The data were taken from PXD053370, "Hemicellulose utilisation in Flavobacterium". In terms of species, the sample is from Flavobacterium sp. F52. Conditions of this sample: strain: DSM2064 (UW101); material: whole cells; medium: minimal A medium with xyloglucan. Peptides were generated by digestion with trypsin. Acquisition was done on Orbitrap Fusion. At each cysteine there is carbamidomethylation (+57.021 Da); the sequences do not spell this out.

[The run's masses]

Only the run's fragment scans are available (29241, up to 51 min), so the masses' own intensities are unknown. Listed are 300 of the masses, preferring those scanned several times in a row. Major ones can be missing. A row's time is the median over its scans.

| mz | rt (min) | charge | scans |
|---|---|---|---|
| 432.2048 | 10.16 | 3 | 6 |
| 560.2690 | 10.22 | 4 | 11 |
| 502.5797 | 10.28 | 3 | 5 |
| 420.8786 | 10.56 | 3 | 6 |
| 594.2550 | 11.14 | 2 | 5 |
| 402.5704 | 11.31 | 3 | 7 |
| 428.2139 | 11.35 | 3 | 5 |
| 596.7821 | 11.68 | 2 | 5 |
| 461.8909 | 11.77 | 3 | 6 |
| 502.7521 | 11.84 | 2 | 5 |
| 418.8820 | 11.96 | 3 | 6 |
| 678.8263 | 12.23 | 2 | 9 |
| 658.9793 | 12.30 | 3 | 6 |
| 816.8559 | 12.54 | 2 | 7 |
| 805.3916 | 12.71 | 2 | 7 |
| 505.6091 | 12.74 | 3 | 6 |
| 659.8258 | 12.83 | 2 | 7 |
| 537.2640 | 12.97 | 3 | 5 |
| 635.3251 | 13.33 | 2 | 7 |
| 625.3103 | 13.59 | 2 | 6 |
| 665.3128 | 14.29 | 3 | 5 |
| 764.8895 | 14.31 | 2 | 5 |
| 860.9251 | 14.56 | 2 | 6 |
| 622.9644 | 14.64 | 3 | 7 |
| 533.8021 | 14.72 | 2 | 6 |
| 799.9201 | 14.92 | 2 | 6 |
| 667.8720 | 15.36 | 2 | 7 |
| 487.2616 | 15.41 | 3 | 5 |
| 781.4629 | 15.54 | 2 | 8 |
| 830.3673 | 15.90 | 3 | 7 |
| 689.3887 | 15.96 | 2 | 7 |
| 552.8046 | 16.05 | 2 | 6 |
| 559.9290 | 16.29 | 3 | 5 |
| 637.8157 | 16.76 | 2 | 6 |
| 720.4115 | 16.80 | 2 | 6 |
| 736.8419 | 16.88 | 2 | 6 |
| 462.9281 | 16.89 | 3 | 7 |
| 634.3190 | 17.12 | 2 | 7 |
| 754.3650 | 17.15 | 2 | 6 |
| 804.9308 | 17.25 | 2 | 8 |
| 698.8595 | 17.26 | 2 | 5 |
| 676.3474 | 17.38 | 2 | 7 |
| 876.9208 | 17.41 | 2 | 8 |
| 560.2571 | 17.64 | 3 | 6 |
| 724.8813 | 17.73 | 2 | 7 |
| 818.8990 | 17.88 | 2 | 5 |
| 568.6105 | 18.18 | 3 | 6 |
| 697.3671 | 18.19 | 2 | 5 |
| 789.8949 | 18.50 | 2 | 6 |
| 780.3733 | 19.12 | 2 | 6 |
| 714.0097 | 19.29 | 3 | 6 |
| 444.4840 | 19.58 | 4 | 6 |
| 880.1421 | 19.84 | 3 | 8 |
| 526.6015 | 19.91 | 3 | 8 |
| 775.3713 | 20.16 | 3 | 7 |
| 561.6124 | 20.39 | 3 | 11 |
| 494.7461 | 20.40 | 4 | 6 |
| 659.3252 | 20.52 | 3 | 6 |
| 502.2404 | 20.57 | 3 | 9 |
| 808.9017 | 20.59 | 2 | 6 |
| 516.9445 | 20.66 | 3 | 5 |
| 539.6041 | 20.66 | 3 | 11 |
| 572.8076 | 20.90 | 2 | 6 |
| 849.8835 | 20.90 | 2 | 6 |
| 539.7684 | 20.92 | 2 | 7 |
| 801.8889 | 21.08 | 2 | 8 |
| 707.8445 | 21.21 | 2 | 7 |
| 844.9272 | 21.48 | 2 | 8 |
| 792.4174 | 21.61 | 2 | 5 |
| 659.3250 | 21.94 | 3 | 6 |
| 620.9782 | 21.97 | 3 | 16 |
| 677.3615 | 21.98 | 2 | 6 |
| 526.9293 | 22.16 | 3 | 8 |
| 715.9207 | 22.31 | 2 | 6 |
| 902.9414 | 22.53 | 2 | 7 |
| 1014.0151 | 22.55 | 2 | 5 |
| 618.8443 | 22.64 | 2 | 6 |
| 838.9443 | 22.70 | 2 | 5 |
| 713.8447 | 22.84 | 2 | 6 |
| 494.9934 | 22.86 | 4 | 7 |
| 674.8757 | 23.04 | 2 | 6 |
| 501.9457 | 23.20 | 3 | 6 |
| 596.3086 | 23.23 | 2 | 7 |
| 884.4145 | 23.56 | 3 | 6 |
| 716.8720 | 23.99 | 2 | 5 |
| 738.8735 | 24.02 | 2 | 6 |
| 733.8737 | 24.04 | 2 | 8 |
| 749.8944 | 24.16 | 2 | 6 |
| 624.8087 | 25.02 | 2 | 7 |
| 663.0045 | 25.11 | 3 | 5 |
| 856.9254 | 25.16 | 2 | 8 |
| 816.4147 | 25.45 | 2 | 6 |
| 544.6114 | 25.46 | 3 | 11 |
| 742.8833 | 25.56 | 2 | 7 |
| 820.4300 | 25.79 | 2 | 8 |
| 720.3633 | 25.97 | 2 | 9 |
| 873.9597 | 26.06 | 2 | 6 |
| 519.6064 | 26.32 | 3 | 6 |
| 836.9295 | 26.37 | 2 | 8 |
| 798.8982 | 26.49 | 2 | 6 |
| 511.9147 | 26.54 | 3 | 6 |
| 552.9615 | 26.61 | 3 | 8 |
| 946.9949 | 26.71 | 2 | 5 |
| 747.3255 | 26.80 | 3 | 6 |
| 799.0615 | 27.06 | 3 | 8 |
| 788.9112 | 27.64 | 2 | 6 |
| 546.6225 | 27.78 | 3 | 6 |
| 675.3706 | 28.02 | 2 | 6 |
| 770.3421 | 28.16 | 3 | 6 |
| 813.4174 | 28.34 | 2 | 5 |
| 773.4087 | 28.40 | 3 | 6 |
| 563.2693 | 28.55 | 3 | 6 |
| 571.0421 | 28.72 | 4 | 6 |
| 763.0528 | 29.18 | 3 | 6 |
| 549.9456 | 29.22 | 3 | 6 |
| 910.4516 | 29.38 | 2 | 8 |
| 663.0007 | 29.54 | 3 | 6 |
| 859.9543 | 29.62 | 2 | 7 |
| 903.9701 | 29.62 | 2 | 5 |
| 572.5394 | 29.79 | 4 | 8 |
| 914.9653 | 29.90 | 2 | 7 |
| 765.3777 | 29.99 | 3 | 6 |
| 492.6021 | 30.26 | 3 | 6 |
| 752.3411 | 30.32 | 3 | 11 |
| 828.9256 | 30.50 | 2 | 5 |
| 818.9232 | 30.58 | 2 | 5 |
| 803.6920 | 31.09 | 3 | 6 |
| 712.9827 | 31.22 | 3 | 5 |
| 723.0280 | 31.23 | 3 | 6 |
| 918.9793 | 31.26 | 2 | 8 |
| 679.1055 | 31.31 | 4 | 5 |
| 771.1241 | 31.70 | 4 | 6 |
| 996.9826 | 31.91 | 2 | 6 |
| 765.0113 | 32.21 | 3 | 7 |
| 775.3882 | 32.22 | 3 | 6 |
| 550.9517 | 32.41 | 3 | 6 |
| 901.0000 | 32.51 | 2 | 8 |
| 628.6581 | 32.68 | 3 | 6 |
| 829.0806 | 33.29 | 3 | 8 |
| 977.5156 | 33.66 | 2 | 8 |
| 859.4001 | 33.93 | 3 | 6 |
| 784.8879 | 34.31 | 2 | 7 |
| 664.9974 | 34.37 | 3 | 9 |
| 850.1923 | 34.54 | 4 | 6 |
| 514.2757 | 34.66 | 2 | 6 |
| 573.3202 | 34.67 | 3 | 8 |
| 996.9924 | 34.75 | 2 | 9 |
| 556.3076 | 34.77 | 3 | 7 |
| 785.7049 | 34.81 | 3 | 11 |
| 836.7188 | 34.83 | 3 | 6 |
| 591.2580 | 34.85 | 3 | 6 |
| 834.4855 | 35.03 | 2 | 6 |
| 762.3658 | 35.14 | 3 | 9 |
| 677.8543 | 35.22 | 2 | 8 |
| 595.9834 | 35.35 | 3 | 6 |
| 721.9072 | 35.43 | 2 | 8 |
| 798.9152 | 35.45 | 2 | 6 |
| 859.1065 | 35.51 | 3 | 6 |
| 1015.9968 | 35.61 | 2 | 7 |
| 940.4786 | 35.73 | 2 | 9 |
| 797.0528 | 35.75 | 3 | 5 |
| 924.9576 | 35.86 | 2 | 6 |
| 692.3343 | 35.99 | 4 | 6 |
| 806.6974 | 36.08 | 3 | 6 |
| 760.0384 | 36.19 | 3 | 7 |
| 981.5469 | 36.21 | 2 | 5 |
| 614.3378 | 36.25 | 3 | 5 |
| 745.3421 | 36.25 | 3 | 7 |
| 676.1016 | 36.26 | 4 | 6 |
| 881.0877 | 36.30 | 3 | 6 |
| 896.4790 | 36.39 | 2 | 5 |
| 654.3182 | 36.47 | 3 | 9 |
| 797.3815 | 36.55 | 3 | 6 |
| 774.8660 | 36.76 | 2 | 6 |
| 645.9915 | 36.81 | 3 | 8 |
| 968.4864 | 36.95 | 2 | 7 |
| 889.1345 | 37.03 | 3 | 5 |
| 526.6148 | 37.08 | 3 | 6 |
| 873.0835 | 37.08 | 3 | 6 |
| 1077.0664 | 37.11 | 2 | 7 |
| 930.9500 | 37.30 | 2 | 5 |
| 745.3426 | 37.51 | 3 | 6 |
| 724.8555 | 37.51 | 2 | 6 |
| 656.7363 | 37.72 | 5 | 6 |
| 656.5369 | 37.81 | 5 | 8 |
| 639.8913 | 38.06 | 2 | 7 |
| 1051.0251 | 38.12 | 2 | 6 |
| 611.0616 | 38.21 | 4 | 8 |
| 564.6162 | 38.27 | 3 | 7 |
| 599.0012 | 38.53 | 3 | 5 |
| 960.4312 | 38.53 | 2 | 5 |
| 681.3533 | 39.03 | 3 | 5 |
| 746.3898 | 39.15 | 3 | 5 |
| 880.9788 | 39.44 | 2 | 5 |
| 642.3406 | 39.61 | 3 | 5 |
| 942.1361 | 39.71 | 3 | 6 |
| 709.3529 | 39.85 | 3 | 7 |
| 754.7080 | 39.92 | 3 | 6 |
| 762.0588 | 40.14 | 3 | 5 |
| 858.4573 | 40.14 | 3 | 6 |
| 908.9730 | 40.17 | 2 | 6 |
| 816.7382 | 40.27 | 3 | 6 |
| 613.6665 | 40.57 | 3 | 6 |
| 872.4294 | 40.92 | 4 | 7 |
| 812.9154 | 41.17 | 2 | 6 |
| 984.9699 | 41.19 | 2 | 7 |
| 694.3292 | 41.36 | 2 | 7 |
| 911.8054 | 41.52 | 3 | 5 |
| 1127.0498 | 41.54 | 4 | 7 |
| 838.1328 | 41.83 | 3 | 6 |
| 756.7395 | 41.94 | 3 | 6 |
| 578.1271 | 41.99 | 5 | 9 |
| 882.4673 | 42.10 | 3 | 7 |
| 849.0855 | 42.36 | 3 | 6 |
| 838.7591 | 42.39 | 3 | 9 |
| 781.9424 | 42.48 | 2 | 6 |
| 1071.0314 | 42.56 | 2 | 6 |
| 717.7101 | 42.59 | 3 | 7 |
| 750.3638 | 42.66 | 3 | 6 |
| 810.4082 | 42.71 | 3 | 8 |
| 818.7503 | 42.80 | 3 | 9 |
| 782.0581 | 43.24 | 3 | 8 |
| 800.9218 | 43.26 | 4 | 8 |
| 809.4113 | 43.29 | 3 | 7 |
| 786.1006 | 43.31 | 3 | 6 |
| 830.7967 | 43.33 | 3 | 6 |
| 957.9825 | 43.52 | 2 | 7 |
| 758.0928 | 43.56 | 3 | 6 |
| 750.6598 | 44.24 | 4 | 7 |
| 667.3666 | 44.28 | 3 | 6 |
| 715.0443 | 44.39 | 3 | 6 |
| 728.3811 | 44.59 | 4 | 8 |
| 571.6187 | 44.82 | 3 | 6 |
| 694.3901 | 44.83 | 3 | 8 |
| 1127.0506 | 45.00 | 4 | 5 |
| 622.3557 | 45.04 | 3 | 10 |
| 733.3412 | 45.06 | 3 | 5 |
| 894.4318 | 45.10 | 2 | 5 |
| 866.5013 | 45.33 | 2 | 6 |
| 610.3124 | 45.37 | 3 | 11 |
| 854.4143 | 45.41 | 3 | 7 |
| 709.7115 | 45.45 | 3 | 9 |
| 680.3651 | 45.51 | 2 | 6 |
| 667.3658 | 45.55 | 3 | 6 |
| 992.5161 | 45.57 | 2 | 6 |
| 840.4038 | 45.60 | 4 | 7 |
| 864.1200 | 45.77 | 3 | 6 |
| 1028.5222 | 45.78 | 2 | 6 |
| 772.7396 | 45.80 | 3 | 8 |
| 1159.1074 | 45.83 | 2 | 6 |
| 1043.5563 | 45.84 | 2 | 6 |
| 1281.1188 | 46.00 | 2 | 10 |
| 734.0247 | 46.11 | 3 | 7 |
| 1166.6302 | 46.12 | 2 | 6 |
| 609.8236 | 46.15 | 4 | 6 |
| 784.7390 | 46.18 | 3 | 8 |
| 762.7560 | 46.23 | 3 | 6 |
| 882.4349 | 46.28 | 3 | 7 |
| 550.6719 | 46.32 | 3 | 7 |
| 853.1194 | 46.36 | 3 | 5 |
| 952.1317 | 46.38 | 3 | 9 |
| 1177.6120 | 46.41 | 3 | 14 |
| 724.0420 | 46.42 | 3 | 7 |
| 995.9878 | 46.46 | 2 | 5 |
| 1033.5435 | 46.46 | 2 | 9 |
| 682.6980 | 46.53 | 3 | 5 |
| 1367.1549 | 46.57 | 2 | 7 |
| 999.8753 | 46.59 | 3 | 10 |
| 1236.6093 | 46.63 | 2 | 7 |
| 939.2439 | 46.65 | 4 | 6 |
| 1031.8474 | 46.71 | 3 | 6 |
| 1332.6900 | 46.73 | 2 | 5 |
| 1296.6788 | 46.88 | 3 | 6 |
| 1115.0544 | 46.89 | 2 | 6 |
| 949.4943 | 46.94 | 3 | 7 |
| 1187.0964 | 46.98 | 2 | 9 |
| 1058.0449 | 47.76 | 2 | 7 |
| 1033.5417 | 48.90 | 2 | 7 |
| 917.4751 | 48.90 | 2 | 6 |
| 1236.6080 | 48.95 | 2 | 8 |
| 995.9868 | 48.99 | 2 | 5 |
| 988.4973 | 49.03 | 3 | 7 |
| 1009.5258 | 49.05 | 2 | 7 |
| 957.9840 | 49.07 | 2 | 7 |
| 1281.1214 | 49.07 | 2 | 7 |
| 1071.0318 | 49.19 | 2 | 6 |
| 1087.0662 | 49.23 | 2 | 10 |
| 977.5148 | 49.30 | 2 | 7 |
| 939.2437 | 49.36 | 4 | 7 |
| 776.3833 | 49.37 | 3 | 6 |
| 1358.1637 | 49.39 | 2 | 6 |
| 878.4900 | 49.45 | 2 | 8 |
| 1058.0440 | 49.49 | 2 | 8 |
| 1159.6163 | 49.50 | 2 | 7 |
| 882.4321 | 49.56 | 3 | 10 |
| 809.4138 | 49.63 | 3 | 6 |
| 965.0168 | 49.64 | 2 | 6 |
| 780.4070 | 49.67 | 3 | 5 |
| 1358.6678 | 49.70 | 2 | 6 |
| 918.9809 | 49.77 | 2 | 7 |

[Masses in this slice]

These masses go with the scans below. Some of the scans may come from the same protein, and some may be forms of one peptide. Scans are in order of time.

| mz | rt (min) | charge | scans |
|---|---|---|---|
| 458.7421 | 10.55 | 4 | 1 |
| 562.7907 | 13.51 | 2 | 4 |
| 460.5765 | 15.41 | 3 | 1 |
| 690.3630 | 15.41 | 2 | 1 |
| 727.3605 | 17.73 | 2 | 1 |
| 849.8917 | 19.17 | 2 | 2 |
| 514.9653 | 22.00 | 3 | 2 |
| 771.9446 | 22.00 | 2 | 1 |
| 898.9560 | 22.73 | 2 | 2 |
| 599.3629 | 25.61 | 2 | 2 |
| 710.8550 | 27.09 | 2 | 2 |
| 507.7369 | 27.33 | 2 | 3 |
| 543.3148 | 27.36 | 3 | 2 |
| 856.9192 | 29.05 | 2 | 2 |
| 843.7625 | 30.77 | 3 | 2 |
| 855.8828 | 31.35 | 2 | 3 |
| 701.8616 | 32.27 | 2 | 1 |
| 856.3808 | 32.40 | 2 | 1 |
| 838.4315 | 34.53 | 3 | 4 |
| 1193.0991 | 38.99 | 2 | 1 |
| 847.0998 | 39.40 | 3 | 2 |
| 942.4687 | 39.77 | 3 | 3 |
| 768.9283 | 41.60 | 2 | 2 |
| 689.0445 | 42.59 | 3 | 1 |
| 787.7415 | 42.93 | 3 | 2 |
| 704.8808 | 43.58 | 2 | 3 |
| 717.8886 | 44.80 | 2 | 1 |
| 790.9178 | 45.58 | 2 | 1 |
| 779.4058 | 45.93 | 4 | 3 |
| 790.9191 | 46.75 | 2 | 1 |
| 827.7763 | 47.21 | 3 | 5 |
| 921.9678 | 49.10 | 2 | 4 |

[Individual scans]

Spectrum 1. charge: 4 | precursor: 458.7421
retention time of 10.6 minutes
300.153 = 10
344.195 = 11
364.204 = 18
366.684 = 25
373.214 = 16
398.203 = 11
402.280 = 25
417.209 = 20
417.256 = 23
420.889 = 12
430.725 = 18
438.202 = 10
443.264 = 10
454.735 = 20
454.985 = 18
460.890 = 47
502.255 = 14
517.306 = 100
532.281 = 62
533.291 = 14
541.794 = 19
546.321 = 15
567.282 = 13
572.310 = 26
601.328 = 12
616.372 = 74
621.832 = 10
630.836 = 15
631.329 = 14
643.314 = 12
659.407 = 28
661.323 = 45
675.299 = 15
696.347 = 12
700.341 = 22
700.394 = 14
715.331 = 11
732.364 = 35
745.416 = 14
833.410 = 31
First choice: none found

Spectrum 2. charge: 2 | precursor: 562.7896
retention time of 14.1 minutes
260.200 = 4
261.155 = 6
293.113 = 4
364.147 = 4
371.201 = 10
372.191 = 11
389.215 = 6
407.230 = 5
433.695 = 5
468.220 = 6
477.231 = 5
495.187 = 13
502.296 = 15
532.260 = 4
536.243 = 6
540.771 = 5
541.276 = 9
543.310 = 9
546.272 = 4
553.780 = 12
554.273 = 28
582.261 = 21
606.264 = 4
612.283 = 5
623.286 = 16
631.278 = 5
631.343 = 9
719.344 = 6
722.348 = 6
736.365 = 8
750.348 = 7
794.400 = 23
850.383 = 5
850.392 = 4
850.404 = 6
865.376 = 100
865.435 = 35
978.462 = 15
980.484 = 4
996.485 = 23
First choice: KMAYEIQNK (99%)
Protein: Small ribosomal subunit protein bS6 (rpsF, A0A444VSC3, Flavobacterium anhuiense)
Ion assignments: 865.435 y7, 554.273 prec-NH3++, 996.485 y8, 794.400 y6, 623.286 b5, 978.462 b8, 502.296 y4, 495.187 internal MAYE, 553.780 prec-H2O++, 372.191 y3-NH3, 371.201 y3-H2O, 631.343 y5, 736.365 b6, 719.344 b6-NH3, 389.215 y3, 261.155 y2, 477.231 internal AYEI, 293.113 internal YE, 606.264 b5-NH3, 364.147 internal AYE

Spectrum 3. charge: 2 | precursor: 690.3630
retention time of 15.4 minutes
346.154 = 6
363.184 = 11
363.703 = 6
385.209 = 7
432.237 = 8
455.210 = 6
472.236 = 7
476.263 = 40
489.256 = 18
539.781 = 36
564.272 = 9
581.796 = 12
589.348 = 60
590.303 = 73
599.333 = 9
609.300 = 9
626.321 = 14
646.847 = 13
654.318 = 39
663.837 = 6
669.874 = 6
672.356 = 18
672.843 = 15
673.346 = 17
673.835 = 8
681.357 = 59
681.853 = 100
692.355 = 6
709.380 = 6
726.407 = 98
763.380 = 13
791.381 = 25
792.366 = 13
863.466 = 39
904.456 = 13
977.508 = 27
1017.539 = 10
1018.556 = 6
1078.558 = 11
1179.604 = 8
First choice: SLTTNHHIIMGR (99%)
Ion assignments: 681.853 prec-NH3++, 726.407 y6, 590.303 y10++, 589.348 y5, 681.357 prec-H2O++, 476.263 y4, 654.318 b6, 863.466 y7, 539.781 y9++, 977.508 y8, 791.381 b7, 489.256 y8++, 626.321 a6, 904.456 b8, 763.380 a7, 646.847 y11++, 581.796 y10-NH3++, 363.184 y3, 1078.558 y9, 1017.539 b9, 1179.604 y10, 432.237 y7++, 385.209 b4-H2O, 709.380 y6-NH3, 363.703 y6++, 346.154 y3-NH3

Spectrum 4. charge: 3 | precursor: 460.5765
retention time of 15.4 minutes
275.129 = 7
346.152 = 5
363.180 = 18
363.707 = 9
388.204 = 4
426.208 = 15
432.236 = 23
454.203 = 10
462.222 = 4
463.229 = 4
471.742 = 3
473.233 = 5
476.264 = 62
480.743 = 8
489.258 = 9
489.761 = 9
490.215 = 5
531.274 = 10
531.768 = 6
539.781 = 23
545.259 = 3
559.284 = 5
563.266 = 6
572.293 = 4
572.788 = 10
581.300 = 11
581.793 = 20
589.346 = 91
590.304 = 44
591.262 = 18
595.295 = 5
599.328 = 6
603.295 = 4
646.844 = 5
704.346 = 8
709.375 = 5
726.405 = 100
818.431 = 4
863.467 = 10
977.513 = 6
Same neutral mass as scan 3, in a different charge state and at about the same time. Recurring here: that scan's y6++, y7, y7++, y8, y8++, y9++, y10++ and y11++.
First choice: SLTTNHHIIMGR (99%)
Ion assignments: 726.405 y6, 589.346 y5, 476.264 y4, 590.304 y10++, 432.236 y7++, 539.781 y9++, 581.793 y10-NH3++, 363.180 y3, 581.300 y10-H2O++, 454.203 internal TTNH, 863.467 y7, 489.761 y8++ 13C, 363.707 y6++, 489.258 y8++, 480.743 y8-NH3++, 977.513 y8, 346.152 y3-NH3, 709.375 y6-NH3, 490.215 internal TNHH, 646.844 y11++

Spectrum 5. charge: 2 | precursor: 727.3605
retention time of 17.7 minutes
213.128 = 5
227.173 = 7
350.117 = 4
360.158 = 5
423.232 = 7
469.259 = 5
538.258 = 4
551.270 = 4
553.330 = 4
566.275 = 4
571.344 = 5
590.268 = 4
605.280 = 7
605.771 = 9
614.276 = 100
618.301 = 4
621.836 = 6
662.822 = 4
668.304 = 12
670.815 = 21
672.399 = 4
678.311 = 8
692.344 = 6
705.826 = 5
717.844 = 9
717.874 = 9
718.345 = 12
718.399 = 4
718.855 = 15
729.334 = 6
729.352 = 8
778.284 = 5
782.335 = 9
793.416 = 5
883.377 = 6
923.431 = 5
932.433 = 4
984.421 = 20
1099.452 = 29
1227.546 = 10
First choice: LIKDTTDEDFTR (99%)
Ion assignments: 614.276 y10++, 1099.452 y9, 670.815 y11++, 984.421 y8, 718.855 prec-NH3++, 718.345 prec-H2O++, 1227.546 y10, 782.335 y6, 605.771 y10-NH3++, 605.280 y10-H2O++, 423.232 y3, 227.173 b2, 883.377 y7, 571.344 b5, 672.399 b6, 538.258 y4, 553.330 b5-H2O

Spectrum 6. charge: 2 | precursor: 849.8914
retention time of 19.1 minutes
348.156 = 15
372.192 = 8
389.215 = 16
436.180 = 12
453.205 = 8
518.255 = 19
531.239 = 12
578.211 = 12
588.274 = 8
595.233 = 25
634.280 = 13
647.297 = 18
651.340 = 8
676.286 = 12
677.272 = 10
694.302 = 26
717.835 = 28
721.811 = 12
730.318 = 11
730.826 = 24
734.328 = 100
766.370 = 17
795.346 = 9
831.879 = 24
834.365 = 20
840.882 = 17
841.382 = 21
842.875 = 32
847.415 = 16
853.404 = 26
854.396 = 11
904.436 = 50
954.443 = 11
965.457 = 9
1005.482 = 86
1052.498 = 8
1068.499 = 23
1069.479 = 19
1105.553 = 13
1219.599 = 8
First choice: YTTNDVTGISEEQNK (99%)
Protein: Alanine--tRNA ligase (alaS, A0A444W134, Flavobacterium anhuiense)
Ion assignments: 734.328 y6, 1005.482 y9, 904.436 y8, 717.835 y13++, 694.302 b6, 595.233 b5, 841.382 prec-NH3++, 834.365 b8-H2O, 518.255 y4, 647.297 y5, 840.882 prec-H2O++, 389.215 y3, 847.415 y7, 348.156 b3-H2O, 676.286 b6-H2O, 578.211 b5-NH3, 677.272 b6-NH3, 965.457 b9, 795.346 b7, 372.192 y3-NH3, 1052.498 b10

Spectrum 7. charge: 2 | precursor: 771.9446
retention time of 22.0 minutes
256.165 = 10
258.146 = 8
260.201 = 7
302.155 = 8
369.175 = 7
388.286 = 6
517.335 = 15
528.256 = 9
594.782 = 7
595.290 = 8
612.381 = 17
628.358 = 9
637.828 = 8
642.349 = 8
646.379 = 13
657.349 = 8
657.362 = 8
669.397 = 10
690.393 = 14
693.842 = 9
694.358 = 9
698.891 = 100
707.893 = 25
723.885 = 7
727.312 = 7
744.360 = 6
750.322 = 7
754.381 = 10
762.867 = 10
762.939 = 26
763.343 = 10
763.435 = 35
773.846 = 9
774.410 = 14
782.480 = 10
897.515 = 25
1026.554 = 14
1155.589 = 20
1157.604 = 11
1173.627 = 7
First choice: RAASIIGIDEEKIK (99%)
Ion assignments: 698.891 b13++, 763.435 prec-NH3++, 762.939 prec-H2O++, 897.515 b9, 1155.589 b11, 612.381 b6, 517.335 y4, 690.393 b13-NH3++, 1026.554 b10, 646.379 y5, 782.480 b8, 669.397 b7, 628.358 y5-H2O, 258.146 internal EK, 642.349 b12++, 260.201 y2, 388.286 y3

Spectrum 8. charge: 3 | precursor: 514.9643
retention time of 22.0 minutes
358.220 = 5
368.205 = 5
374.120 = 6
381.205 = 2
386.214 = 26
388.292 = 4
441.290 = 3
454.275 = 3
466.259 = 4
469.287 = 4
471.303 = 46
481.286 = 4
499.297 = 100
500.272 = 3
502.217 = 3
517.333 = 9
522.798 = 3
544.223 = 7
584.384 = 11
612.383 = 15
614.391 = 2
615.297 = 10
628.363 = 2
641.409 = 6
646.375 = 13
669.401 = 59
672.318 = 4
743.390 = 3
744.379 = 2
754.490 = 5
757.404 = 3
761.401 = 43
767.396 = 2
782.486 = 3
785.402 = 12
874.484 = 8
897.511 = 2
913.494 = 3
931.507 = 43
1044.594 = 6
Same neutral mass as scan 7, at another charge and at about the same time. The peaks in common include scan 7's b6, b7, b8, b9, y3, y4 and y5.
First choice: RAASIIGIDEEKIK (99%)
Ion assignments: 499.297 b5, 669.401 b7, 471.303 a5, 931.507 y8, 761.401 y6, 386.214 b4, 612.383 b6, 646.375 y5, 584.384 a6, 517.333 y4, 874.484 y7, 1044.594 y9, 374.120 internal DEE, 641.409 a7, 754.490 a8, 358.220 a4, 368.205 b4-H2O, 388.292 y3, 481.286 b5-H2O, 466.259 y8++, 743.390 y6-H2O, 782.486 b8, 913.494 y8-H2O, 500.272 internal EEKI, 522.798 y9++, 628.363 y5-H2O, 897.511 b9, 381.205 y6++, 744.379 y6-NH3

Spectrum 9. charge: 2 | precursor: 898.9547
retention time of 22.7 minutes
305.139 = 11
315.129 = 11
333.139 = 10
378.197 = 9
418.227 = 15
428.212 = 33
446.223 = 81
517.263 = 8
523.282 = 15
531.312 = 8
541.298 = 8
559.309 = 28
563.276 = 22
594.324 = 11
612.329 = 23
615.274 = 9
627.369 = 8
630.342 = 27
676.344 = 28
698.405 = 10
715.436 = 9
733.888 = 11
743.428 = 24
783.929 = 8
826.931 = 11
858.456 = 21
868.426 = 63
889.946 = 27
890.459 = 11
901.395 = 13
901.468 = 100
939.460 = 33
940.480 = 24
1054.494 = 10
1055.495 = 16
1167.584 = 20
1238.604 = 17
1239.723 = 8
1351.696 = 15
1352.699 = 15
First choice: SGSTIIAIDAPAHGQSSGK (50%); SGSTIIALDAPAHGQSSGK (50%)
Mass alone cannot separate the I and L versions.
Protein: Pimeloyl-ACP methyl ester carboxylesterase (SAMN02927916_3726, A0ABY0M080, Flavobacterium anhuiense)
Ion assignments, taking the likeliest candidate: 446.223 b5, 868.426 y9, 939.460 y10, 428.212 b5-H2O, 676.344 y14++, 559.309 b6, 889.946 prec-H2O++, 630.342 b7, 743.428 b8, 612.329 b7-H2O, 563.276 y6, 858.456 b9, 1167.584 y12, 1238.604 y13, 1351.696 y14, 1352.699 y14 13C, 418.227 a5, 315.129 b4-H2O, 826.931 y17++, 1054.494 y11, 333.139 b4, 715.436 a8, 378.197 y4, 531.312 a6, 541.298 b6-H2O

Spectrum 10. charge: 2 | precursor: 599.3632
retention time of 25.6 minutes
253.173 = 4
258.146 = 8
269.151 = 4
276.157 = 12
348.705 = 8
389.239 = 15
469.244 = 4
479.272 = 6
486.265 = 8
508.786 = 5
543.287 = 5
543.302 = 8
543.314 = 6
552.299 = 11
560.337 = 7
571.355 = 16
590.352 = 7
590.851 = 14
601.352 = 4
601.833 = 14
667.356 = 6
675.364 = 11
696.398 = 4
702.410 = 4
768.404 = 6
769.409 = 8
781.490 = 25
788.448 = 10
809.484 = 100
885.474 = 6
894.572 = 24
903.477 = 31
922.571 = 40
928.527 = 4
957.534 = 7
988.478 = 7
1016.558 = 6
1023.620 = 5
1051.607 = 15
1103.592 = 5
First choice: IRESLPLIEK (99%)
Protein: Alanine--tRNA ligase (alaS, A0A444W134, Flavobacterium anhuiense)
Ion assignments: 809.484 b7, 922.571 b8, 781.490 y7-H2O, 894.572 a8, 1051.607 b9, 389.239 y3, 590.851 prec-NH3++, 276.157 y2, 486.265 b4, 348.705 b6++, 258.146 y2-H2O, 590.352 prec-H2O++, 1023.620 a9, 469.244 b4-NH3, 928.527 y8, 696.398 b6

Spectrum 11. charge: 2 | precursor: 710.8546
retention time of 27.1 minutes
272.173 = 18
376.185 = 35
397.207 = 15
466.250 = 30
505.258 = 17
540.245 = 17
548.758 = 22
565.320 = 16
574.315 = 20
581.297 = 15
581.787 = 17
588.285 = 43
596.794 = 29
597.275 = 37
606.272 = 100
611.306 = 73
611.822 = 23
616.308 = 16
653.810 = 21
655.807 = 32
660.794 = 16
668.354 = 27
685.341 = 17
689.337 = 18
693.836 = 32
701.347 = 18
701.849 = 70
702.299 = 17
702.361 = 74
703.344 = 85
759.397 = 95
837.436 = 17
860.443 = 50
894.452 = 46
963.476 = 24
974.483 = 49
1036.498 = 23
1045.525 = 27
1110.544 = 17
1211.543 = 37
First choice: IDFANTGNDVNIK (90%)
Ion assignments: 759.397 y7, 701.849 prec-H2O++, 860.443 y8, 974.483 y9, 588.285 y11-NH3++, 376.185 b3, 596.794 y11++, 1045.525 y10

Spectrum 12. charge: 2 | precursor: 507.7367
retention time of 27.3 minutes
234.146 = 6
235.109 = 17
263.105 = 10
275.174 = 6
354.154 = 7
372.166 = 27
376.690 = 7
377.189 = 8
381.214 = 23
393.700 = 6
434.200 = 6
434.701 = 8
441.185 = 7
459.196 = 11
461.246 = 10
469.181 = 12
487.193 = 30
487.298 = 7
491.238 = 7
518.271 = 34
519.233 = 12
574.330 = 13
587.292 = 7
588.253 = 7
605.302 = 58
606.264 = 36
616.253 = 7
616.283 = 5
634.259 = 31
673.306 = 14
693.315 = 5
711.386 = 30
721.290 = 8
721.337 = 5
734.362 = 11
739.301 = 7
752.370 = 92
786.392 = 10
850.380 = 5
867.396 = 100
First choice: FDFSHFSK (99%)
Protein: Alanine--tRNA ligase (alaS, A0A444W134, Flavobacterium anhuiense)
Ion assignments: 867.396 y7, 752.370 y6, 605.302 y5, 606.264 a5, 518.271 y4, 634.259 b5, 487.193 internal DFSH, 372.166 internal FSH, 381.214 y3, 235.109 a2, 519.233 internal FSHF, 459.196 internal SHFS, 734.362 y6-H2O, 263.105 b2, 587.292 y5-H2O, 376.690 y6++, 354.154 internal FSH-H2O, 616.253 b5-H2O, 234.146 y2, 434.200 y7++, 850.380 y7-NH3

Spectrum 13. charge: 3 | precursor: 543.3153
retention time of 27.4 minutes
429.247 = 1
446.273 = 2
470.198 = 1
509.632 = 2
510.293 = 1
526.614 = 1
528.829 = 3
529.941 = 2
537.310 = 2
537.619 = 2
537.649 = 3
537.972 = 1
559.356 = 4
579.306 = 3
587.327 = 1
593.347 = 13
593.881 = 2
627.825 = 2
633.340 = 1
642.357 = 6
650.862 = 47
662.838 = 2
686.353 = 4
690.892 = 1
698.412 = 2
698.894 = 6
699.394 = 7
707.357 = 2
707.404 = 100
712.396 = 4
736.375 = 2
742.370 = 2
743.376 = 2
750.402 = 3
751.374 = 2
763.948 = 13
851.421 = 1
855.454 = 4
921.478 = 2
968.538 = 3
First choice: TLIDEDRIILGNKK (99%)
Protein: Alanine--tRNA ligase (alaS, A0A444W134, Flavobacterium anhuiense)
Ion assignments: 707.404 y12++, 650.862 y11++, 593.347 y10++, 763.948 y13++, 699.394 y12-NH3++ 13C, 698.894 y12-NH3++, 642.357 y11-NH3++, 559.356 y5, 528.829 y9++, 537.649 prec-H2O+++ 13C, 509.632 y13+++, 537.310 prec-H2O+++, 446.273 y4, 429.247 y4-NH3

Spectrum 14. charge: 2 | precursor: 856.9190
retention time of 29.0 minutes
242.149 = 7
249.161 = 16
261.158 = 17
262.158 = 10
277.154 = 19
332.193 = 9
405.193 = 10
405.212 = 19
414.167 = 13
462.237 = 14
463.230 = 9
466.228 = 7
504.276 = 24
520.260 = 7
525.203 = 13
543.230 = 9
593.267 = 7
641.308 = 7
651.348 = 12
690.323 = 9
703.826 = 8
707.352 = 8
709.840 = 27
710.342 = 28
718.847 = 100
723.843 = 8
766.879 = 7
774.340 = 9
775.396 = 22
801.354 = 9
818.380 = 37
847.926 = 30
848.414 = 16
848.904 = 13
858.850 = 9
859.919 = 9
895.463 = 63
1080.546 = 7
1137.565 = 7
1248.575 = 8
First choice: YIQGGGGGQPFFATAGGK (99%)
Protein: Alanine--tRNA ligase (alaS, A0A444W134, Flavobacterium anhuiense)
Ion assignments: 718.847 y16++, 895.463 y9, 818.380 b9, 847.926 prec-H2O++, 710.342 y16-NH3++, 709.840 y16-H2O++, 504.276 y6, 775.396 y17++, 277.154 b2, 405.212 b3, 261.158 y3, 249.161 a2, 848.414 prec-NH3++, 462.237 b4, 651.348 y7, 690.323 b8, 332.193 y4, 801.354 b9-NH3, 242.149 internal IQ, 766.879 y17-NH3++, 1080.546 y11, 1137.565 y12

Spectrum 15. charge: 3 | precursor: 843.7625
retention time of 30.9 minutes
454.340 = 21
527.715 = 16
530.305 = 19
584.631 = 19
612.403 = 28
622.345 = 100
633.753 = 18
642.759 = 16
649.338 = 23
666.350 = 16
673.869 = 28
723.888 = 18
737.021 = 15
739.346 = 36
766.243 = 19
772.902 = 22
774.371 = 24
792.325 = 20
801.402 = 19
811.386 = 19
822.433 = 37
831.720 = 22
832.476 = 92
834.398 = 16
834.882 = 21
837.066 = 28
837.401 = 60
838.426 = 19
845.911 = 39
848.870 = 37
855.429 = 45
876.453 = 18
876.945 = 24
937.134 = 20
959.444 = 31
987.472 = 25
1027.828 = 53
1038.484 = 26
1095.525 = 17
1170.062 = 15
First choice: KVIISAPSADAPM[+15.9949]FVMGVNHETAK (35%); KVIISAPSADAPMFVM[+15.9949]GVNHETAK (25%)
The doubt is over which residue is modified.
Protein: Glyceraldehyde-3-phosphate dehydrogenase (gapA, A0A1G5HCQ8, Flavobacterium anhuiense), if the peptide is right
Ion assignments, taking the likeliest candidate: 855.429 y8, 822.433 prec-CH4SO+++, 959.444 y18++, 612.403 b6, 1038.484 y20++, 774.371 y14++, 649.338 b13++, 454.340 b4

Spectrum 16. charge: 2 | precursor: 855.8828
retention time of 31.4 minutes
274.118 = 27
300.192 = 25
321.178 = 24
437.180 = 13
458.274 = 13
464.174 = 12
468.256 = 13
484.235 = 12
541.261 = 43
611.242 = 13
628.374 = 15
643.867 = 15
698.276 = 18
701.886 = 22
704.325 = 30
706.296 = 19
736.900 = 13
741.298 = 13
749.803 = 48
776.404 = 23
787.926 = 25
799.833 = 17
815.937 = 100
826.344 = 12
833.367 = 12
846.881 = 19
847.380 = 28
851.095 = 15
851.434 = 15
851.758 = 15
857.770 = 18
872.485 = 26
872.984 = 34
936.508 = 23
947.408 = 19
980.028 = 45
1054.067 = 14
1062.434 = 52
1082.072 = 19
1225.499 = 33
First choice: LVSWYDNEYGYSSK (85%); IVSWYDNEYGYSSK (15%)
Mass alone cannot separate the I and L versions.
Protein: Glyceraldehyde-3-phosphate dehydrogenase (gapA, A0A1G5HCQ8, Flavobacterium anhuiense)
Ion assignments, taking the likeliest candidate: 1062.434 y9, 749.803 y12++, 541.261 y5, 1225.499 y10, 704.325 y6, 847.380 prec-NH3++, 274.118 internal SW, 300.192 b3, 321.178 y3, 706.296 y11++, 846.881 prec-H2O++, 947.408 y8, 741.298 y12-NH3++, 468.256 b4-H2O, 437.180 internal SWY, 464.174 internal NEYG, 484.235 y4, 833.367 y7

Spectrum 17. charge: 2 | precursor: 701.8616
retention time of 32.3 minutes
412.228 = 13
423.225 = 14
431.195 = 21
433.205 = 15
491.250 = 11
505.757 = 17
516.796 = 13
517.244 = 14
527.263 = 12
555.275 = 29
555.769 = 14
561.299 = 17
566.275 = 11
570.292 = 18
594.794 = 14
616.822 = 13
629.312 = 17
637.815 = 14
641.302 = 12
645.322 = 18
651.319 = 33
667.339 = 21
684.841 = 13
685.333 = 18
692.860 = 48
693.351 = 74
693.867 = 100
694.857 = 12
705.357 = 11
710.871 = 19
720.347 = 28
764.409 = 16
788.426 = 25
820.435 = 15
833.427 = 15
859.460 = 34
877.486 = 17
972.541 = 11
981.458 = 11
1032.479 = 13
First choice: KSGFYHLFEFK (99%)
Protein: Small ribosomal subunit protein bS6 (rpsF, A0A444VSC3, Flavobacterium anhuiense)
Ion assignments: 693.351 prec-NH3++, 692.860 prec-H2O++, 555.275 b9++, 720.347 b6, 570.292 y4, 820.435 y6, 833.427 b7, 423.225 y3, 637.815 y10++, 527.263 internal HLFE

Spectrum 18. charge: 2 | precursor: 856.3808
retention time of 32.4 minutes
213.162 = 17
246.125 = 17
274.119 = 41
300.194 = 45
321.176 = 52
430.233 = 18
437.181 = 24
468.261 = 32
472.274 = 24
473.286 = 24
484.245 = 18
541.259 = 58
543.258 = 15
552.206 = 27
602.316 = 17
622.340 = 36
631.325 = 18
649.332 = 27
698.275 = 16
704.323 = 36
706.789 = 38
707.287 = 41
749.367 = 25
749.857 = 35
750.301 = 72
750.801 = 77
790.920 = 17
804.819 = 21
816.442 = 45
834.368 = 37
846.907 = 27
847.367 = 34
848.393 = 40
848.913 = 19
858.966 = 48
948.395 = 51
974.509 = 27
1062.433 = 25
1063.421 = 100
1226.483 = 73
Relative to scan 16, this peptide measures about 1.00 Da heavier. Recurring here: that scan's b3, y3, y4, y5 and y6. Shifted by that mass, divided by the ion's charge: that scan's y8 to 948.395, y9 to 1063.421, y10 to 1226.483, y11++ to 706.789, y12++ to 750.301.
First choice: LVSWYDN[+0.9840]EYGYSSK (99%)
Protein: Glyceraldehyde-3-phosphate dehydrogenase (gapA, A0A1G5HCQ8, Flavobacterium anhuiense)
Ion assignments: 1063.421 y9, 750.801 y12++ 13C, 1226.483 y10, 750.301 y12++, 541.259 y5, 321.176 y3, 948.395 y8, 300.194 b3, 274.119 internal SW, 707.287 y11++ 13C, 706.789 y11++, 704.323 y6, 847.367 prec-H2O++, 468.261 b4-H2O, 649.332 b5, 552.206 internal SWYD, 437.181 internal SWY, 484.245 y4, 631.325 b5-H2O, 213.162 b2, 246.125 internal SW-CO, 698.275 y11-NH3++

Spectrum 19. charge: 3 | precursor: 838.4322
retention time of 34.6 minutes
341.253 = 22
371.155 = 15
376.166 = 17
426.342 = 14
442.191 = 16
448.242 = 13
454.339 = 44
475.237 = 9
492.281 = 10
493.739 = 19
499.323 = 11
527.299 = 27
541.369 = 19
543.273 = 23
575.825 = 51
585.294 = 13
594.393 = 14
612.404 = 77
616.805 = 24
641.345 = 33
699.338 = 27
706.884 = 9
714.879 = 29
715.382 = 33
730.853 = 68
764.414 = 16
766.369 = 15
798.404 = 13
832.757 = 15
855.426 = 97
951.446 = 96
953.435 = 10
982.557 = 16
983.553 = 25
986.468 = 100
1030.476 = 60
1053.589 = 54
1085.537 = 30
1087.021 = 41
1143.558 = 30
First choice: KVIISAPSADAPMFVMGVNHETAK (99%)
Protein: Glyceraldehyde-3-phosphate dehydrogenase (gapA, A0A1G5HCQ8, Flavobacterium anhuiense)
Ion assignments: 986.468 y9, 855.426 y8, 951.446 y18++, 612.404 b6, 730.853 y13++, 1030.476 y20++, 1053.589 b11, 575.825 b12++, 454.339 b4, 1087.021 y21++, 715.382 b14++ 13C, 641.345 b13++, 1085.537 y10, 1143.558 y22++, 714.879 b14++, 527.299 b11++, 699.338 y6, 616.805 y11++, 543.273 y10++, 341.253 b3, 541.369 b5, 493.739 y9++, 376.166 internal PMF, 764.414 b15++, 982.557 b10, 442.191 internal PSADA, 371.155 internal PSAD, 832.757 prec-NH3+++, 766.369 y14++, 594.393 b6-H2O, 426.342 a4, 448.242 y4, 798.404 y7, 585.294 y5, 475.237 internal PMFV

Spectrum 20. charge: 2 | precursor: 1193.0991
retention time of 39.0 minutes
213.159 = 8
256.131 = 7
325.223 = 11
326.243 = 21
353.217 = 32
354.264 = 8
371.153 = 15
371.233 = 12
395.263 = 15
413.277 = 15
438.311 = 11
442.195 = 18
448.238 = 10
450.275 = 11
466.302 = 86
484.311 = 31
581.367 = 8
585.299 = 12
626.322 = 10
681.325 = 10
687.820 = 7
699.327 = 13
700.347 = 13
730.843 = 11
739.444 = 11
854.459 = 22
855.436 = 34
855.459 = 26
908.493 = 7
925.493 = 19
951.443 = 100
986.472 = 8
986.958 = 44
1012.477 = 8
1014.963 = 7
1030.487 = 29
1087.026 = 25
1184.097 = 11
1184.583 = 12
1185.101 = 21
Relative to scan 19, this peptide measures about 128.09 Da lighter. The peaks in common include that scan's y4, y5, y8, y9, y13++, y18++, y20++ and y21++. Shifted by that mass: scan 19's b3 to 213.159 (b2 here), b4 to 326.243 (b3 here), b5 to 413.277 (b4 here), b6 to 484.311 (b5 here), b10 to 854.459 (b9 here).
First choice: VIISAPSADAPMFVMGVNHETAK (99%)
Protein: Glyceraldehyde-3-phosphate dehydrogenase (gapA, A0A1G5HCQ8, Flavobacterium anhuiense)
Ion assignments: 951.443 y18++, 466.302 b5-H2O, 986.958 y19++, 855.436 y8, 484.311 b5, 1030.487 y20++, 1087.026 y21++, 854.459 b9, 326.243 b3, 925.493 b10, 442.195 internal PSADA, 395.263 b4-H2O, 371.153 internal PSAD, 413.277 b4, 1184.583 prec-NH3++, 585.299 y5, 730.843 y13++, 1184.097 prec-H2O++, 739.444 b8, 681.325 y6-H2O, 448.238 y4, 986.472 y9, 581.367 b6, 213.159 b2

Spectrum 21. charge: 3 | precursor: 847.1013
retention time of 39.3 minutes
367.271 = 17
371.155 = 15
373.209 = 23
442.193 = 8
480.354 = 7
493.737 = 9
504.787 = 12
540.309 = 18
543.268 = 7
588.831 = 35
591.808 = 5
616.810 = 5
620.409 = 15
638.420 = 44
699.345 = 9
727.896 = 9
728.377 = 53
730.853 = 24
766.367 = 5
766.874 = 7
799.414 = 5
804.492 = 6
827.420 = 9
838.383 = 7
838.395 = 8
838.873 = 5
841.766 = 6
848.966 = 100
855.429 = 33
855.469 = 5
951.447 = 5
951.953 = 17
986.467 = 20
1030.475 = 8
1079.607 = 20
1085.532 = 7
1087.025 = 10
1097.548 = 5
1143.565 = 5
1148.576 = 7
Against scan 19, this peptide measures about 26.01 Da heavier. Shared peaks include that scan's y10++, y11++, y13++, y14++, y18++, y20++, y21++ and y22++. Shifted by that mass, divided by the ion's charge: scan 19's b4 to 480.354, b6 to 638.420, b11 to 1079.607, b11++ to 540.309, b12++ to 588.831.
First choice: [+26.0157]-KVIISAPSADAPMFVMGVNHETAK (85%)
Protein: Glyceraldehyde-3-phosphate dehydrogenase (gapA, A0A1G5HCQ8, Flavobacterium anhuiense)
Ion assignments: 638.420 b6, 588.831 b12++, 855.429 y8, 730.853 y13++, 986.467 y9, 1079.607 b11, 540.309 b11++, 367.271 b3, 620.409 b6-H2O, 371.155 internal PSAD, 504.787 b10++, 1087.025 y21++, 493.737 y9++, 699.345 y6, 727.896 b14++, 838.395 y8-NH3, 1030.475 y20++, 442.193 internal PSADA, 480.354 b4, 1085.532 y10, 543.268 y10++, 766.874 y14++ 13C, 804.492 b8-H2O, 766.367 y14++, 1143.565 y22++, 951.447 y18++, 616.810 y11++

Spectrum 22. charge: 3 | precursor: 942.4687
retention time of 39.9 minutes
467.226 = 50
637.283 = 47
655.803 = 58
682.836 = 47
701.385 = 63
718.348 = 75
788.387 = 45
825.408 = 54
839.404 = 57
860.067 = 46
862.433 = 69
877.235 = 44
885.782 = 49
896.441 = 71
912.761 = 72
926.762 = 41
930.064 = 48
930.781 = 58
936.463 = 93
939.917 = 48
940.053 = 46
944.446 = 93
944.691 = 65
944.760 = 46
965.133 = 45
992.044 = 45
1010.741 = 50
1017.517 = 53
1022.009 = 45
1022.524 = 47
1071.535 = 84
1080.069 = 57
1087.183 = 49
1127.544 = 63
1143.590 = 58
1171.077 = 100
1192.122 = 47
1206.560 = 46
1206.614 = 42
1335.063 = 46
First choice: GPTASAGQLGATHSQALENWFAN[+0.9840]TPGLK (50%)
Protein: Pyruvate dehydrogenase E1 component beta subunit (pdhB, A0A1G5AXS6, Flavobacterium anhuiense), if the peptide is right
Ion assignments: 1171.077 y22++, 936.463 prec-H2O+++, 718.348 b16++, 896.441 b19++, 701.385 y7, 839.404 b18++, 1017.517 y9-NH3, 467.226 b6-H2O, 682.836 b15++, 1206.560 b24++, 1022.009 y19++, 1206.614 y23++

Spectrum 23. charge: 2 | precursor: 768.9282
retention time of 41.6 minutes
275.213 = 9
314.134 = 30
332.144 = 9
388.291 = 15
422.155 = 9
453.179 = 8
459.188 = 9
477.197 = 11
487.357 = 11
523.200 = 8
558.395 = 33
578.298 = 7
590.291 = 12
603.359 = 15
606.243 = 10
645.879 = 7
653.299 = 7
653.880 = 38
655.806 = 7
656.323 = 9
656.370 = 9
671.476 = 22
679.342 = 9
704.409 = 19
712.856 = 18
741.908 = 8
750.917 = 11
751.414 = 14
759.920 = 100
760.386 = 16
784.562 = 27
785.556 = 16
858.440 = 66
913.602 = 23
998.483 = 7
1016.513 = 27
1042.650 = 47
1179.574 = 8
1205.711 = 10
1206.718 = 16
First choice: ETTYEEILAVLKK (99%)
Protein: Glyceraldehyde-3-phosphate dehydrogenase (gapA, A0A1G5HCQ8, Flavobacterium anhuiense)
Ion assignments: 759.920 prec-H2O++, 1042.650 y9, 653.880 y11++, 558.395 y5, 314.134 b3-H2O, 784.562 y7, 913.602 y8, 671.476 y6, 704.409 y12++, 603.359 y10++, 388.291 y3, 477.197 b4-H2O, 487.357 y4, 606.243 b5-H2O, 1205.711 y10, 332.144 b3, 422.155 internal YEE, 523.200 internal TYEE

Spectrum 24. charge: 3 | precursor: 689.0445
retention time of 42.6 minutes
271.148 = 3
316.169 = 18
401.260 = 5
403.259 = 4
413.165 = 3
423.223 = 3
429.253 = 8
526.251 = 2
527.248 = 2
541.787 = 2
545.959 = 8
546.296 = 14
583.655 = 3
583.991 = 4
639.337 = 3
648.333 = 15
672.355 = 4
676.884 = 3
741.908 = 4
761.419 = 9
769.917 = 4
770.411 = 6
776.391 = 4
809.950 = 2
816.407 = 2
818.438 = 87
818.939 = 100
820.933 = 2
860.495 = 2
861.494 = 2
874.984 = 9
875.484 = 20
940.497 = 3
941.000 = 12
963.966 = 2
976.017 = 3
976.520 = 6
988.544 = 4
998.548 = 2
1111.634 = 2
First choice: no reliable match
Part of the spectrum fits: LAMLPGEEIIHVLPQEFK, 3+, precursor 688.71. Ions: 316.169 b3, 423.223 y3, 429.253 b4, 648.333 y5, 761.419 y6

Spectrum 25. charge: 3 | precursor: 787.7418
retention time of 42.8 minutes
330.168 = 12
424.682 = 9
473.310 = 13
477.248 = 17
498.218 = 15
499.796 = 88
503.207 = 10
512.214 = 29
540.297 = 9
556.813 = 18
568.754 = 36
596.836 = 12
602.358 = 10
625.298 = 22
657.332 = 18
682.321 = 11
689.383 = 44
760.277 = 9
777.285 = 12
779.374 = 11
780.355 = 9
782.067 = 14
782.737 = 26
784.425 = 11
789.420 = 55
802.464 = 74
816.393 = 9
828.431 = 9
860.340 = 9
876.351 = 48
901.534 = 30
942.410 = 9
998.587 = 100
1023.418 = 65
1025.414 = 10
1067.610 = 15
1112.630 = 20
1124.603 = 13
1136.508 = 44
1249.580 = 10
First choice: MN[+0.9840]HYETVFILNPVLSEVQVK (90%)
Protein: Small ribosomal subunit protein bS6 (rpsF, A0A444VSC3, Flavobacterium anhuiense)
Ion assignments: 998.587 y9, 499.796 y9++, 802.464 y7, 1023.418 b8, 876.351 b7, 689.383 y6, 1136.508 b9, 568.754 b9++, 901.534 y8, 512.214 b8++, 625.298 b10++, 1112.630 y10, 556.813 y10++, 782.067 prec-NH3+++, 473.310 y4, 777.285 b6, 330.168 internal ETV, 682.321 b11++, 602.358 y5, 503.207 b8-H2O++, 1249.580 b10

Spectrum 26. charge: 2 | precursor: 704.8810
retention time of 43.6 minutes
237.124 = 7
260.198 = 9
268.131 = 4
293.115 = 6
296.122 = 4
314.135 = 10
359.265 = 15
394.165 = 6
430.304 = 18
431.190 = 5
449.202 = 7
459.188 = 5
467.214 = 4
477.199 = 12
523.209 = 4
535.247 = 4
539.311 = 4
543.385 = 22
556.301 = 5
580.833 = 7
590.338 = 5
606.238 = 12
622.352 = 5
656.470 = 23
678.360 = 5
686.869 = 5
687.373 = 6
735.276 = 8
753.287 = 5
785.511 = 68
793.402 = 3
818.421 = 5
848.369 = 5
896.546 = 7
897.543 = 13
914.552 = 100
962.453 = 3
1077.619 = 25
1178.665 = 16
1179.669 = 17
Compared with scan 23, the neutral mass is about 128.09 Da lighter. Shifted by that mass: that scan's y3 to 260.198 (y2 here), y4 to 359.265 (y3 here), y5 to 430.304 (y4 here), y6 to 543.385 (y5 here), y7 to 656.470 (y6 here).
First choice: ETTYEEILAVLK (99%)
Protein: Glyceraldehyde-3-phosphate dehydrogenase (gapA, A0A1G5HCQ8, Flavobacterium anhuiense)
Ion assignments: 914.552 y8, 785.511 y7, 1077.619 y9, 656.470 y6, 543.385 y5, 430.304 y4, 1179.669 y10 13C, 1178.665 y10, 359.265 y3, 477.199 b4-H2O, 606.238 b5-H2O, 314.135 b3-H2O, 260.198 y2, 735.276 b6-H2O, 896.546 y8-H2O, 580.833 y10-H2O++, 293.115 internal YE, 848.369 b7-H2O, 753.287 b6, 539.311 y9++

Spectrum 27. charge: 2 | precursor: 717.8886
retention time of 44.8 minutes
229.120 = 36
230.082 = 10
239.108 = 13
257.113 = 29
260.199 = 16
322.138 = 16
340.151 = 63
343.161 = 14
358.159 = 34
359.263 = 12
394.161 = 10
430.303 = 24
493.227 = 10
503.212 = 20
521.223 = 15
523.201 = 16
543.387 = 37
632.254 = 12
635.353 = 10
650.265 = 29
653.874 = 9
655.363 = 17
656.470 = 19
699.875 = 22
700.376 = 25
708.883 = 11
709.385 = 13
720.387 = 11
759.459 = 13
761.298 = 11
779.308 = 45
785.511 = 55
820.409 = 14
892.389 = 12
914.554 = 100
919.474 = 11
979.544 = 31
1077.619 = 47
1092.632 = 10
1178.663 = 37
Compared with scan 26, this peptide measures about 26.02 Da heavier. Recurring here: scan 26's y3, y4, y5, y6, y7, y8, y9 and y10. Shifted by that mass: scan 26's b6 to 779.308.
First choice: [+26.0157]-ETTYEEILAVLK (90%)
Protein: Glyceraldehyde-3-phosphate dehydrogenase (gapA, A0A1G5HCQ8, Flavobacterium anhuiense)
Ion assignments: 914.554 y8, 340.151 b3-H2O, 785.511 y7, 1077.619 y9, 779.308 b6, 1178.663 y10, 543.387 y5, 229.120 a2, 358.159 b3, 650.265 b5, 257.113 b2, 430.303 y4, 503.212 b4-H2O, 656.470 y6, 523.201 internal TYEE, 260.199 y2, 521.223 b4, 709.385 prec-H2O++ 13C, 359.263 y3, 892.389 b7, 632.254 b5-H2O, 761.298 b6-H2O, 708.883 prec-H2O++, 394.161 internal TYE, 493.227 a4

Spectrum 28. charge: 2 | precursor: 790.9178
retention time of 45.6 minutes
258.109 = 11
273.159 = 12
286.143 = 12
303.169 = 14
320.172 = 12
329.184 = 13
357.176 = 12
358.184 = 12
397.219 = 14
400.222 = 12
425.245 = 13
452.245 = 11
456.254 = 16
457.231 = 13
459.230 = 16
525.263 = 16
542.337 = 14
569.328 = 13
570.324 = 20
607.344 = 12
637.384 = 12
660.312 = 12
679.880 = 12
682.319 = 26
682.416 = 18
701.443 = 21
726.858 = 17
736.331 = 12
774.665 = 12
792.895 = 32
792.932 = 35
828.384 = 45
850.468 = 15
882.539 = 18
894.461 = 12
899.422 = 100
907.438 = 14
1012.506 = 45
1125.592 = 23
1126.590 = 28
First choice: VAGEVLLAFETEFR (45%); VAGEVLIAFETEFR (45%)
Mass alone cannot separate the I and L versions.
Protein: Small ribosomal subunit protein bS6 (rpsF, A0A444VSC3, Flavobacterium anhuiense)
Ion assignments, taking the likeliest candidate: 899.422 y7, 1012.506 y8, 828.384 y6, 1126.590 y9 13C, 1125.592 y9, 682.416 b7, 569.328 b6, 357.176 b4, 258.109 internal AGE

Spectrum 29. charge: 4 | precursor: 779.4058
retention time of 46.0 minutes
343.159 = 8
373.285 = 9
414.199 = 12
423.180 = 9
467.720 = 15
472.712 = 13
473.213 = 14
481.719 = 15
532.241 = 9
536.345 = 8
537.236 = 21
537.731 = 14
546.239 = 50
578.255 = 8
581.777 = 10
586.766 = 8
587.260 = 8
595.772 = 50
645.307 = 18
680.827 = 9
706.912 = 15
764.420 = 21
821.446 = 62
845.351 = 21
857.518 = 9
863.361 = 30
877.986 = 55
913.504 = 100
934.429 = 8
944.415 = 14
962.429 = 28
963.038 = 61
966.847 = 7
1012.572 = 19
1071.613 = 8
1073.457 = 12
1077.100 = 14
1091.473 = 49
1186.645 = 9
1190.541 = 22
First choice: ESFNRDNVEVVAINDLLDVDHLAYLLK (99%)
Protein: Glyceraldehyde-3-phosphate dehydrogenase (gapA, A0A1G5HCQ8, Flavobacterium anhuiense)
Ion assignments: 913.504 y16++, 821.446 y14++, 963.038 y17++, 877.986 y15++, 546.239 b9++, 595.772 b10++, 1091.473 b9, 863.361 b7, 962.429 b8, 1190.541 b10, 537.236 b9-H2O++, 764.420 y13++, 845.351 b7-H2O, 1012.572 y18++, 645.307 b11++, 481.719 b8++, 706.912 y12++, 944.415 b8-H2O, 473.213 b8-H2O++ 13C, 1077.100 y19++, 537.731 b9-NH3++, 472.712 b8-H2O++, 414.199 internal AIND, 1073.457 b9-H2O, 1186.645 y10, 680.827 b12++, 857.518 y7, 423.180 b7-H2O++, 587.260 b10-NH3++, 343.159 internal NVE, 586.766 b10-H2O++, 1071.613 y9, 536.345 y4, 934.429 a8, 966.847 y25+++

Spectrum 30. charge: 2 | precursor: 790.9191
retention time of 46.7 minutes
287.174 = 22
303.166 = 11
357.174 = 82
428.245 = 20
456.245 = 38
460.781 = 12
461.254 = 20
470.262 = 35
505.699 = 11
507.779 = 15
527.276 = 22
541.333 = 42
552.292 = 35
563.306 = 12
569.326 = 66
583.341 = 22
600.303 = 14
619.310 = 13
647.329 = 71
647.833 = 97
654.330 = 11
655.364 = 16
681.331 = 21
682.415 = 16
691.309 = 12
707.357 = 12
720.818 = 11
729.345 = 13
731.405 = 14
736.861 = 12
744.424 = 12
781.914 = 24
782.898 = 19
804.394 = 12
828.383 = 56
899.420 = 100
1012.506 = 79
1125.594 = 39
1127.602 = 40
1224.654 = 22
First choice: VAGEVLLAFETEFR (45%); VAGEVLIAFETEFR (45%)
Mass alone cannot separate the I and L versions.
Protein: Small ribosomal subunit protein bS6 (rpsF, A0A444VSC3, Flavobacterium anhuiense)
Ion assignments, taking the likeliest candidate: 899.420 y7, 357.174 b4, 1012.506 y8, 569.326 b6, 828.383 y6, 541.333 a6, 1125.594 y9, 456.245 b5, 781.914 prec-H2O++, 1224.654 y10, 681.331 y5, 428.245 a5, 682.415 b7, 563.306 y9++

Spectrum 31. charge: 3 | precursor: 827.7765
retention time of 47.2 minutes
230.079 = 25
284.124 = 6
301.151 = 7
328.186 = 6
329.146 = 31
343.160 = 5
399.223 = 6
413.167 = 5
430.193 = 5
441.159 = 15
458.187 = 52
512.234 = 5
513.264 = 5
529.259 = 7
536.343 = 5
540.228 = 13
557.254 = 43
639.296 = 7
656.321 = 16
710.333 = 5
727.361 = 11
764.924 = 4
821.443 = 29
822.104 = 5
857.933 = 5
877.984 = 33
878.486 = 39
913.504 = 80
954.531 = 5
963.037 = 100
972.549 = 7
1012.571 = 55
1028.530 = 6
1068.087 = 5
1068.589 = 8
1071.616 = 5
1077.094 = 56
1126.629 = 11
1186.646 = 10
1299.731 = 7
Relative to scan 29, this peptide measures about 633.29 Da lighter. Recurring here: scan 29's y9, y10, y14++, y15++, y16++, y17++, y18++ and y19++. Shifted by that mass: that scan's b7 to 230.079 (b2 here), b8 to 329.146 (b3 here), b9 to 458.187 (b4 here), b10 to 557.254 (b5 here).
First choice: DNVEVVAINDLLDVDHLAYLLK (99%)
Protein: Glyceraldehyde-3-phosphate dehydrogenase (gapA, A0A1G5HCQ8, Flavobacterium anhuiense)
Ion assignments: 963.037 y17++, 913.504 y16++, 1077.094 y19++, 1012.571 y18++, 458.187 b4, 557.254 b5, 878.486 y15++ 13C, 877.984 y15++, 329.146 b3, 821.443 y14++, 230.079 b2, 656.321 b6, 441.159 b4-NH3, 540.228 b5-NH3, 727.361 b7, 1126.629 y20++, 1186.646 y10, 1068.589 y19-NH3++, 639.296 b6-NH3, 972.549 y8, 529.259 a5, 1299.731 y11, 301.151 a3, 328.186 internal VEV, 399.223 internal EVVA, 430.193 a4, 954.531 y8-H2O, 822.104 prec-NH3+++, 1068.087 y19-H2O++, 710.333 b7-NH3, 343.160 internal NVE, 1071.616 y9, 536.343 y4

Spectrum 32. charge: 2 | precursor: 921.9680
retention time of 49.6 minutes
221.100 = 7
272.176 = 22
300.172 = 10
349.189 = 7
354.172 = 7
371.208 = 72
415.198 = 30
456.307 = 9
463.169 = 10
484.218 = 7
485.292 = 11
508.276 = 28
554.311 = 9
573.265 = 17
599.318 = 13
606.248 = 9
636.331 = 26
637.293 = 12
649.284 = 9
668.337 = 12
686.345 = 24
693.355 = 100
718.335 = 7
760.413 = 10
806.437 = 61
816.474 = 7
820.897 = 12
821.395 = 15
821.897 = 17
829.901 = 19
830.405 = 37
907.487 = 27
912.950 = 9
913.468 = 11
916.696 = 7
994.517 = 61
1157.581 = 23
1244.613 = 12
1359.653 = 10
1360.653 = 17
First choice: AIWIDSYSTIGGADFVK (99%)
Ion assignments: 693.355 y7, 371.208 b3, 994.517 y10, 806.437 y8, 830.405 y15++ 13C, 415.198 internal WID, 508.276 y4, 907.487 y9, 636.331 y6, 686.345 b6, 1157.581 y11, 272.176 internal IW-CO, 829.901 y15++, 821.897 y15-NH3++ 13C, 821.395 y15-NH3++, 599.318 b5, 820.897 y15-H2O++, 1244.613 y12, 668.337 b6-H2O, 300.172 internal IW, 912.950 prec-H2O++

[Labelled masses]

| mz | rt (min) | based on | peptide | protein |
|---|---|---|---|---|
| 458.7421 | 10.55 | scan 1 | unknown | - |
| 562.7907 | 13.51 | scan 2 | KMAYEIQNK | rpsF |
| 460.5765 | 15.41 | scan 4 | SLTTNHHIIMGR | - |
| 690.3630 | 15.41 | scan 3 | SLTTNHHIIMGR | - |
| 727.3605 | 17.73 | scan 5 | LIKDTTDEDFTR | - |
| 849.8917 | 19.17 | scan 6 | YTTNDVTGISEEQNK | alaS |
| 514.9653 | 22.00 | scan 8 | RAASIIGIDEEKIK | - |
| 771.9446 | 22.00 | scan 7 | RAASIIGIDEEKIK | - |
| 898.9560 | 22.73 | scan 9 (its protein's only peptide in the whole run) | SGSTIIAIDAPAHGQSSGK (I or L uncertain) | Pimeloyl-ACP methyl ester carboxylesterase (A0ABY0M080) (rests on one peptide) |
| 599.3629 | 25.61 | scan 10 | IRESLPLIEK | alaS |
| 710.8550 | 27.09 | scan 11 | IDFANTGNDVNIK | - |
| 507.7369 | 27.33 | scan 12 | FDFSHFSK | alaS |
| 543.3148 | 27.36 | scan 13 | TLIDEDRIILGNKK | alaS |
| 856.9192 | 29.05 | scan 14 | YIQGGGGGQPFFATAGGK | alaS |
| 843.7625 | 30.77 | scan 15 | KVIISAPSADAPM[+15.9949]FVMGVNHETAK (only a guess) | gapA, if the peptide is right |
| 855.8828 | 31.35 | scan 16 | LVSWYDNEYGYSSK | gapA |
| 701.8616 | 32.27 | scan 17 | KSGFYHLFEFK | rpsF |
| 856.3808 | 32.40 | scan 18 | LVSWYDN[+0.9840]EYGYSSK | gapA |
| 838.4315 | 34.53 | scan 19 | KVIISAPSADAPMFVMGVNHETAK | gapA |
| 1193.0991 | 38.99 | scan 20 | VIISAPSADAPMFVMGVNHETAK | gapA |
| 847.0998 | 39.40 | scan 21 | [+26.0157]-KVIISAPSADAPMFVMGVNHETAK | gapA |
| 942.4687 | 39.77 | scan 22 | GPTASAGQLGATHSQALENWFAN[+0.9840]TPGLK (only a guess) | pdhB, if the peptide is right |
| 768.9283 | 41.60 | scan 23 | ETTYEEILAVLKK | gapA |
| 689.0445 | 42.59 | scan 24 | unknown | - |
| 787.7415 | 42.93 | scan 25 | MN[+0.9840]HYETVFILNPVLSEVQVK | rpsF |
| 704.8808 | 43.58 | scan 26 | ETTYEEILAVLK | gapA |
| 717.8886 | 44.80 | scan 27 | [+26.0157]-ETTYEEILAVLK | gapA |
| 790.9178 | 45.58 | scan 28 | VAGEVLLAFETEFR (I or L uncertain) | rpsF |
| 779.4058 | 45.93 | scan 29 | ESFNRDNVEVVAINDLLDVDHLAYLLK | gapA |
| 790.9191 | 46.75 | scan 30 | VAGEVLLAFETEFR (I or L uncertain) | rpsF |
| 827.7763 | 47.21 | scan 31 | DNVEVVAINDLLDVDHLAYLLK | gapA |
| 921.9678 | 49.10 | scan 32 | AIWIDSYSTIGGADFVK | - |

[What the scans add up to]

- Scans 2, 17, 25, 28 and 30: 4 peptides of Small ribosomal subunit protein bS6 (rpsF, A0A444VSC3, Flavobacterium anhuiense). These scans cover residues 1-20 and 47-80 of its 113 residues.
- Scans 6, 10, 12, 13 and 14: 5 peptides of Alanine--tRNA ligase (alaS, A0A444W134, Flavobacterium anhuiense). These scans cover residues 149-162, 273-287, 603-610, 627-636 and 845-862 of its 879 residues.
- Scans 16, 18, 19, 20, 21, 23, 26, 27, 29 and 31: 7 peptides of Glyceraldehyde-3-phosphate dehydrogenase (gapA, A0A1G5HCQ8, Flavobacterium anhuiense). These scans cover residues 21-47, 117-140, 251-263 and 309-322 of its 334 residues. Scan 15 may belong here too.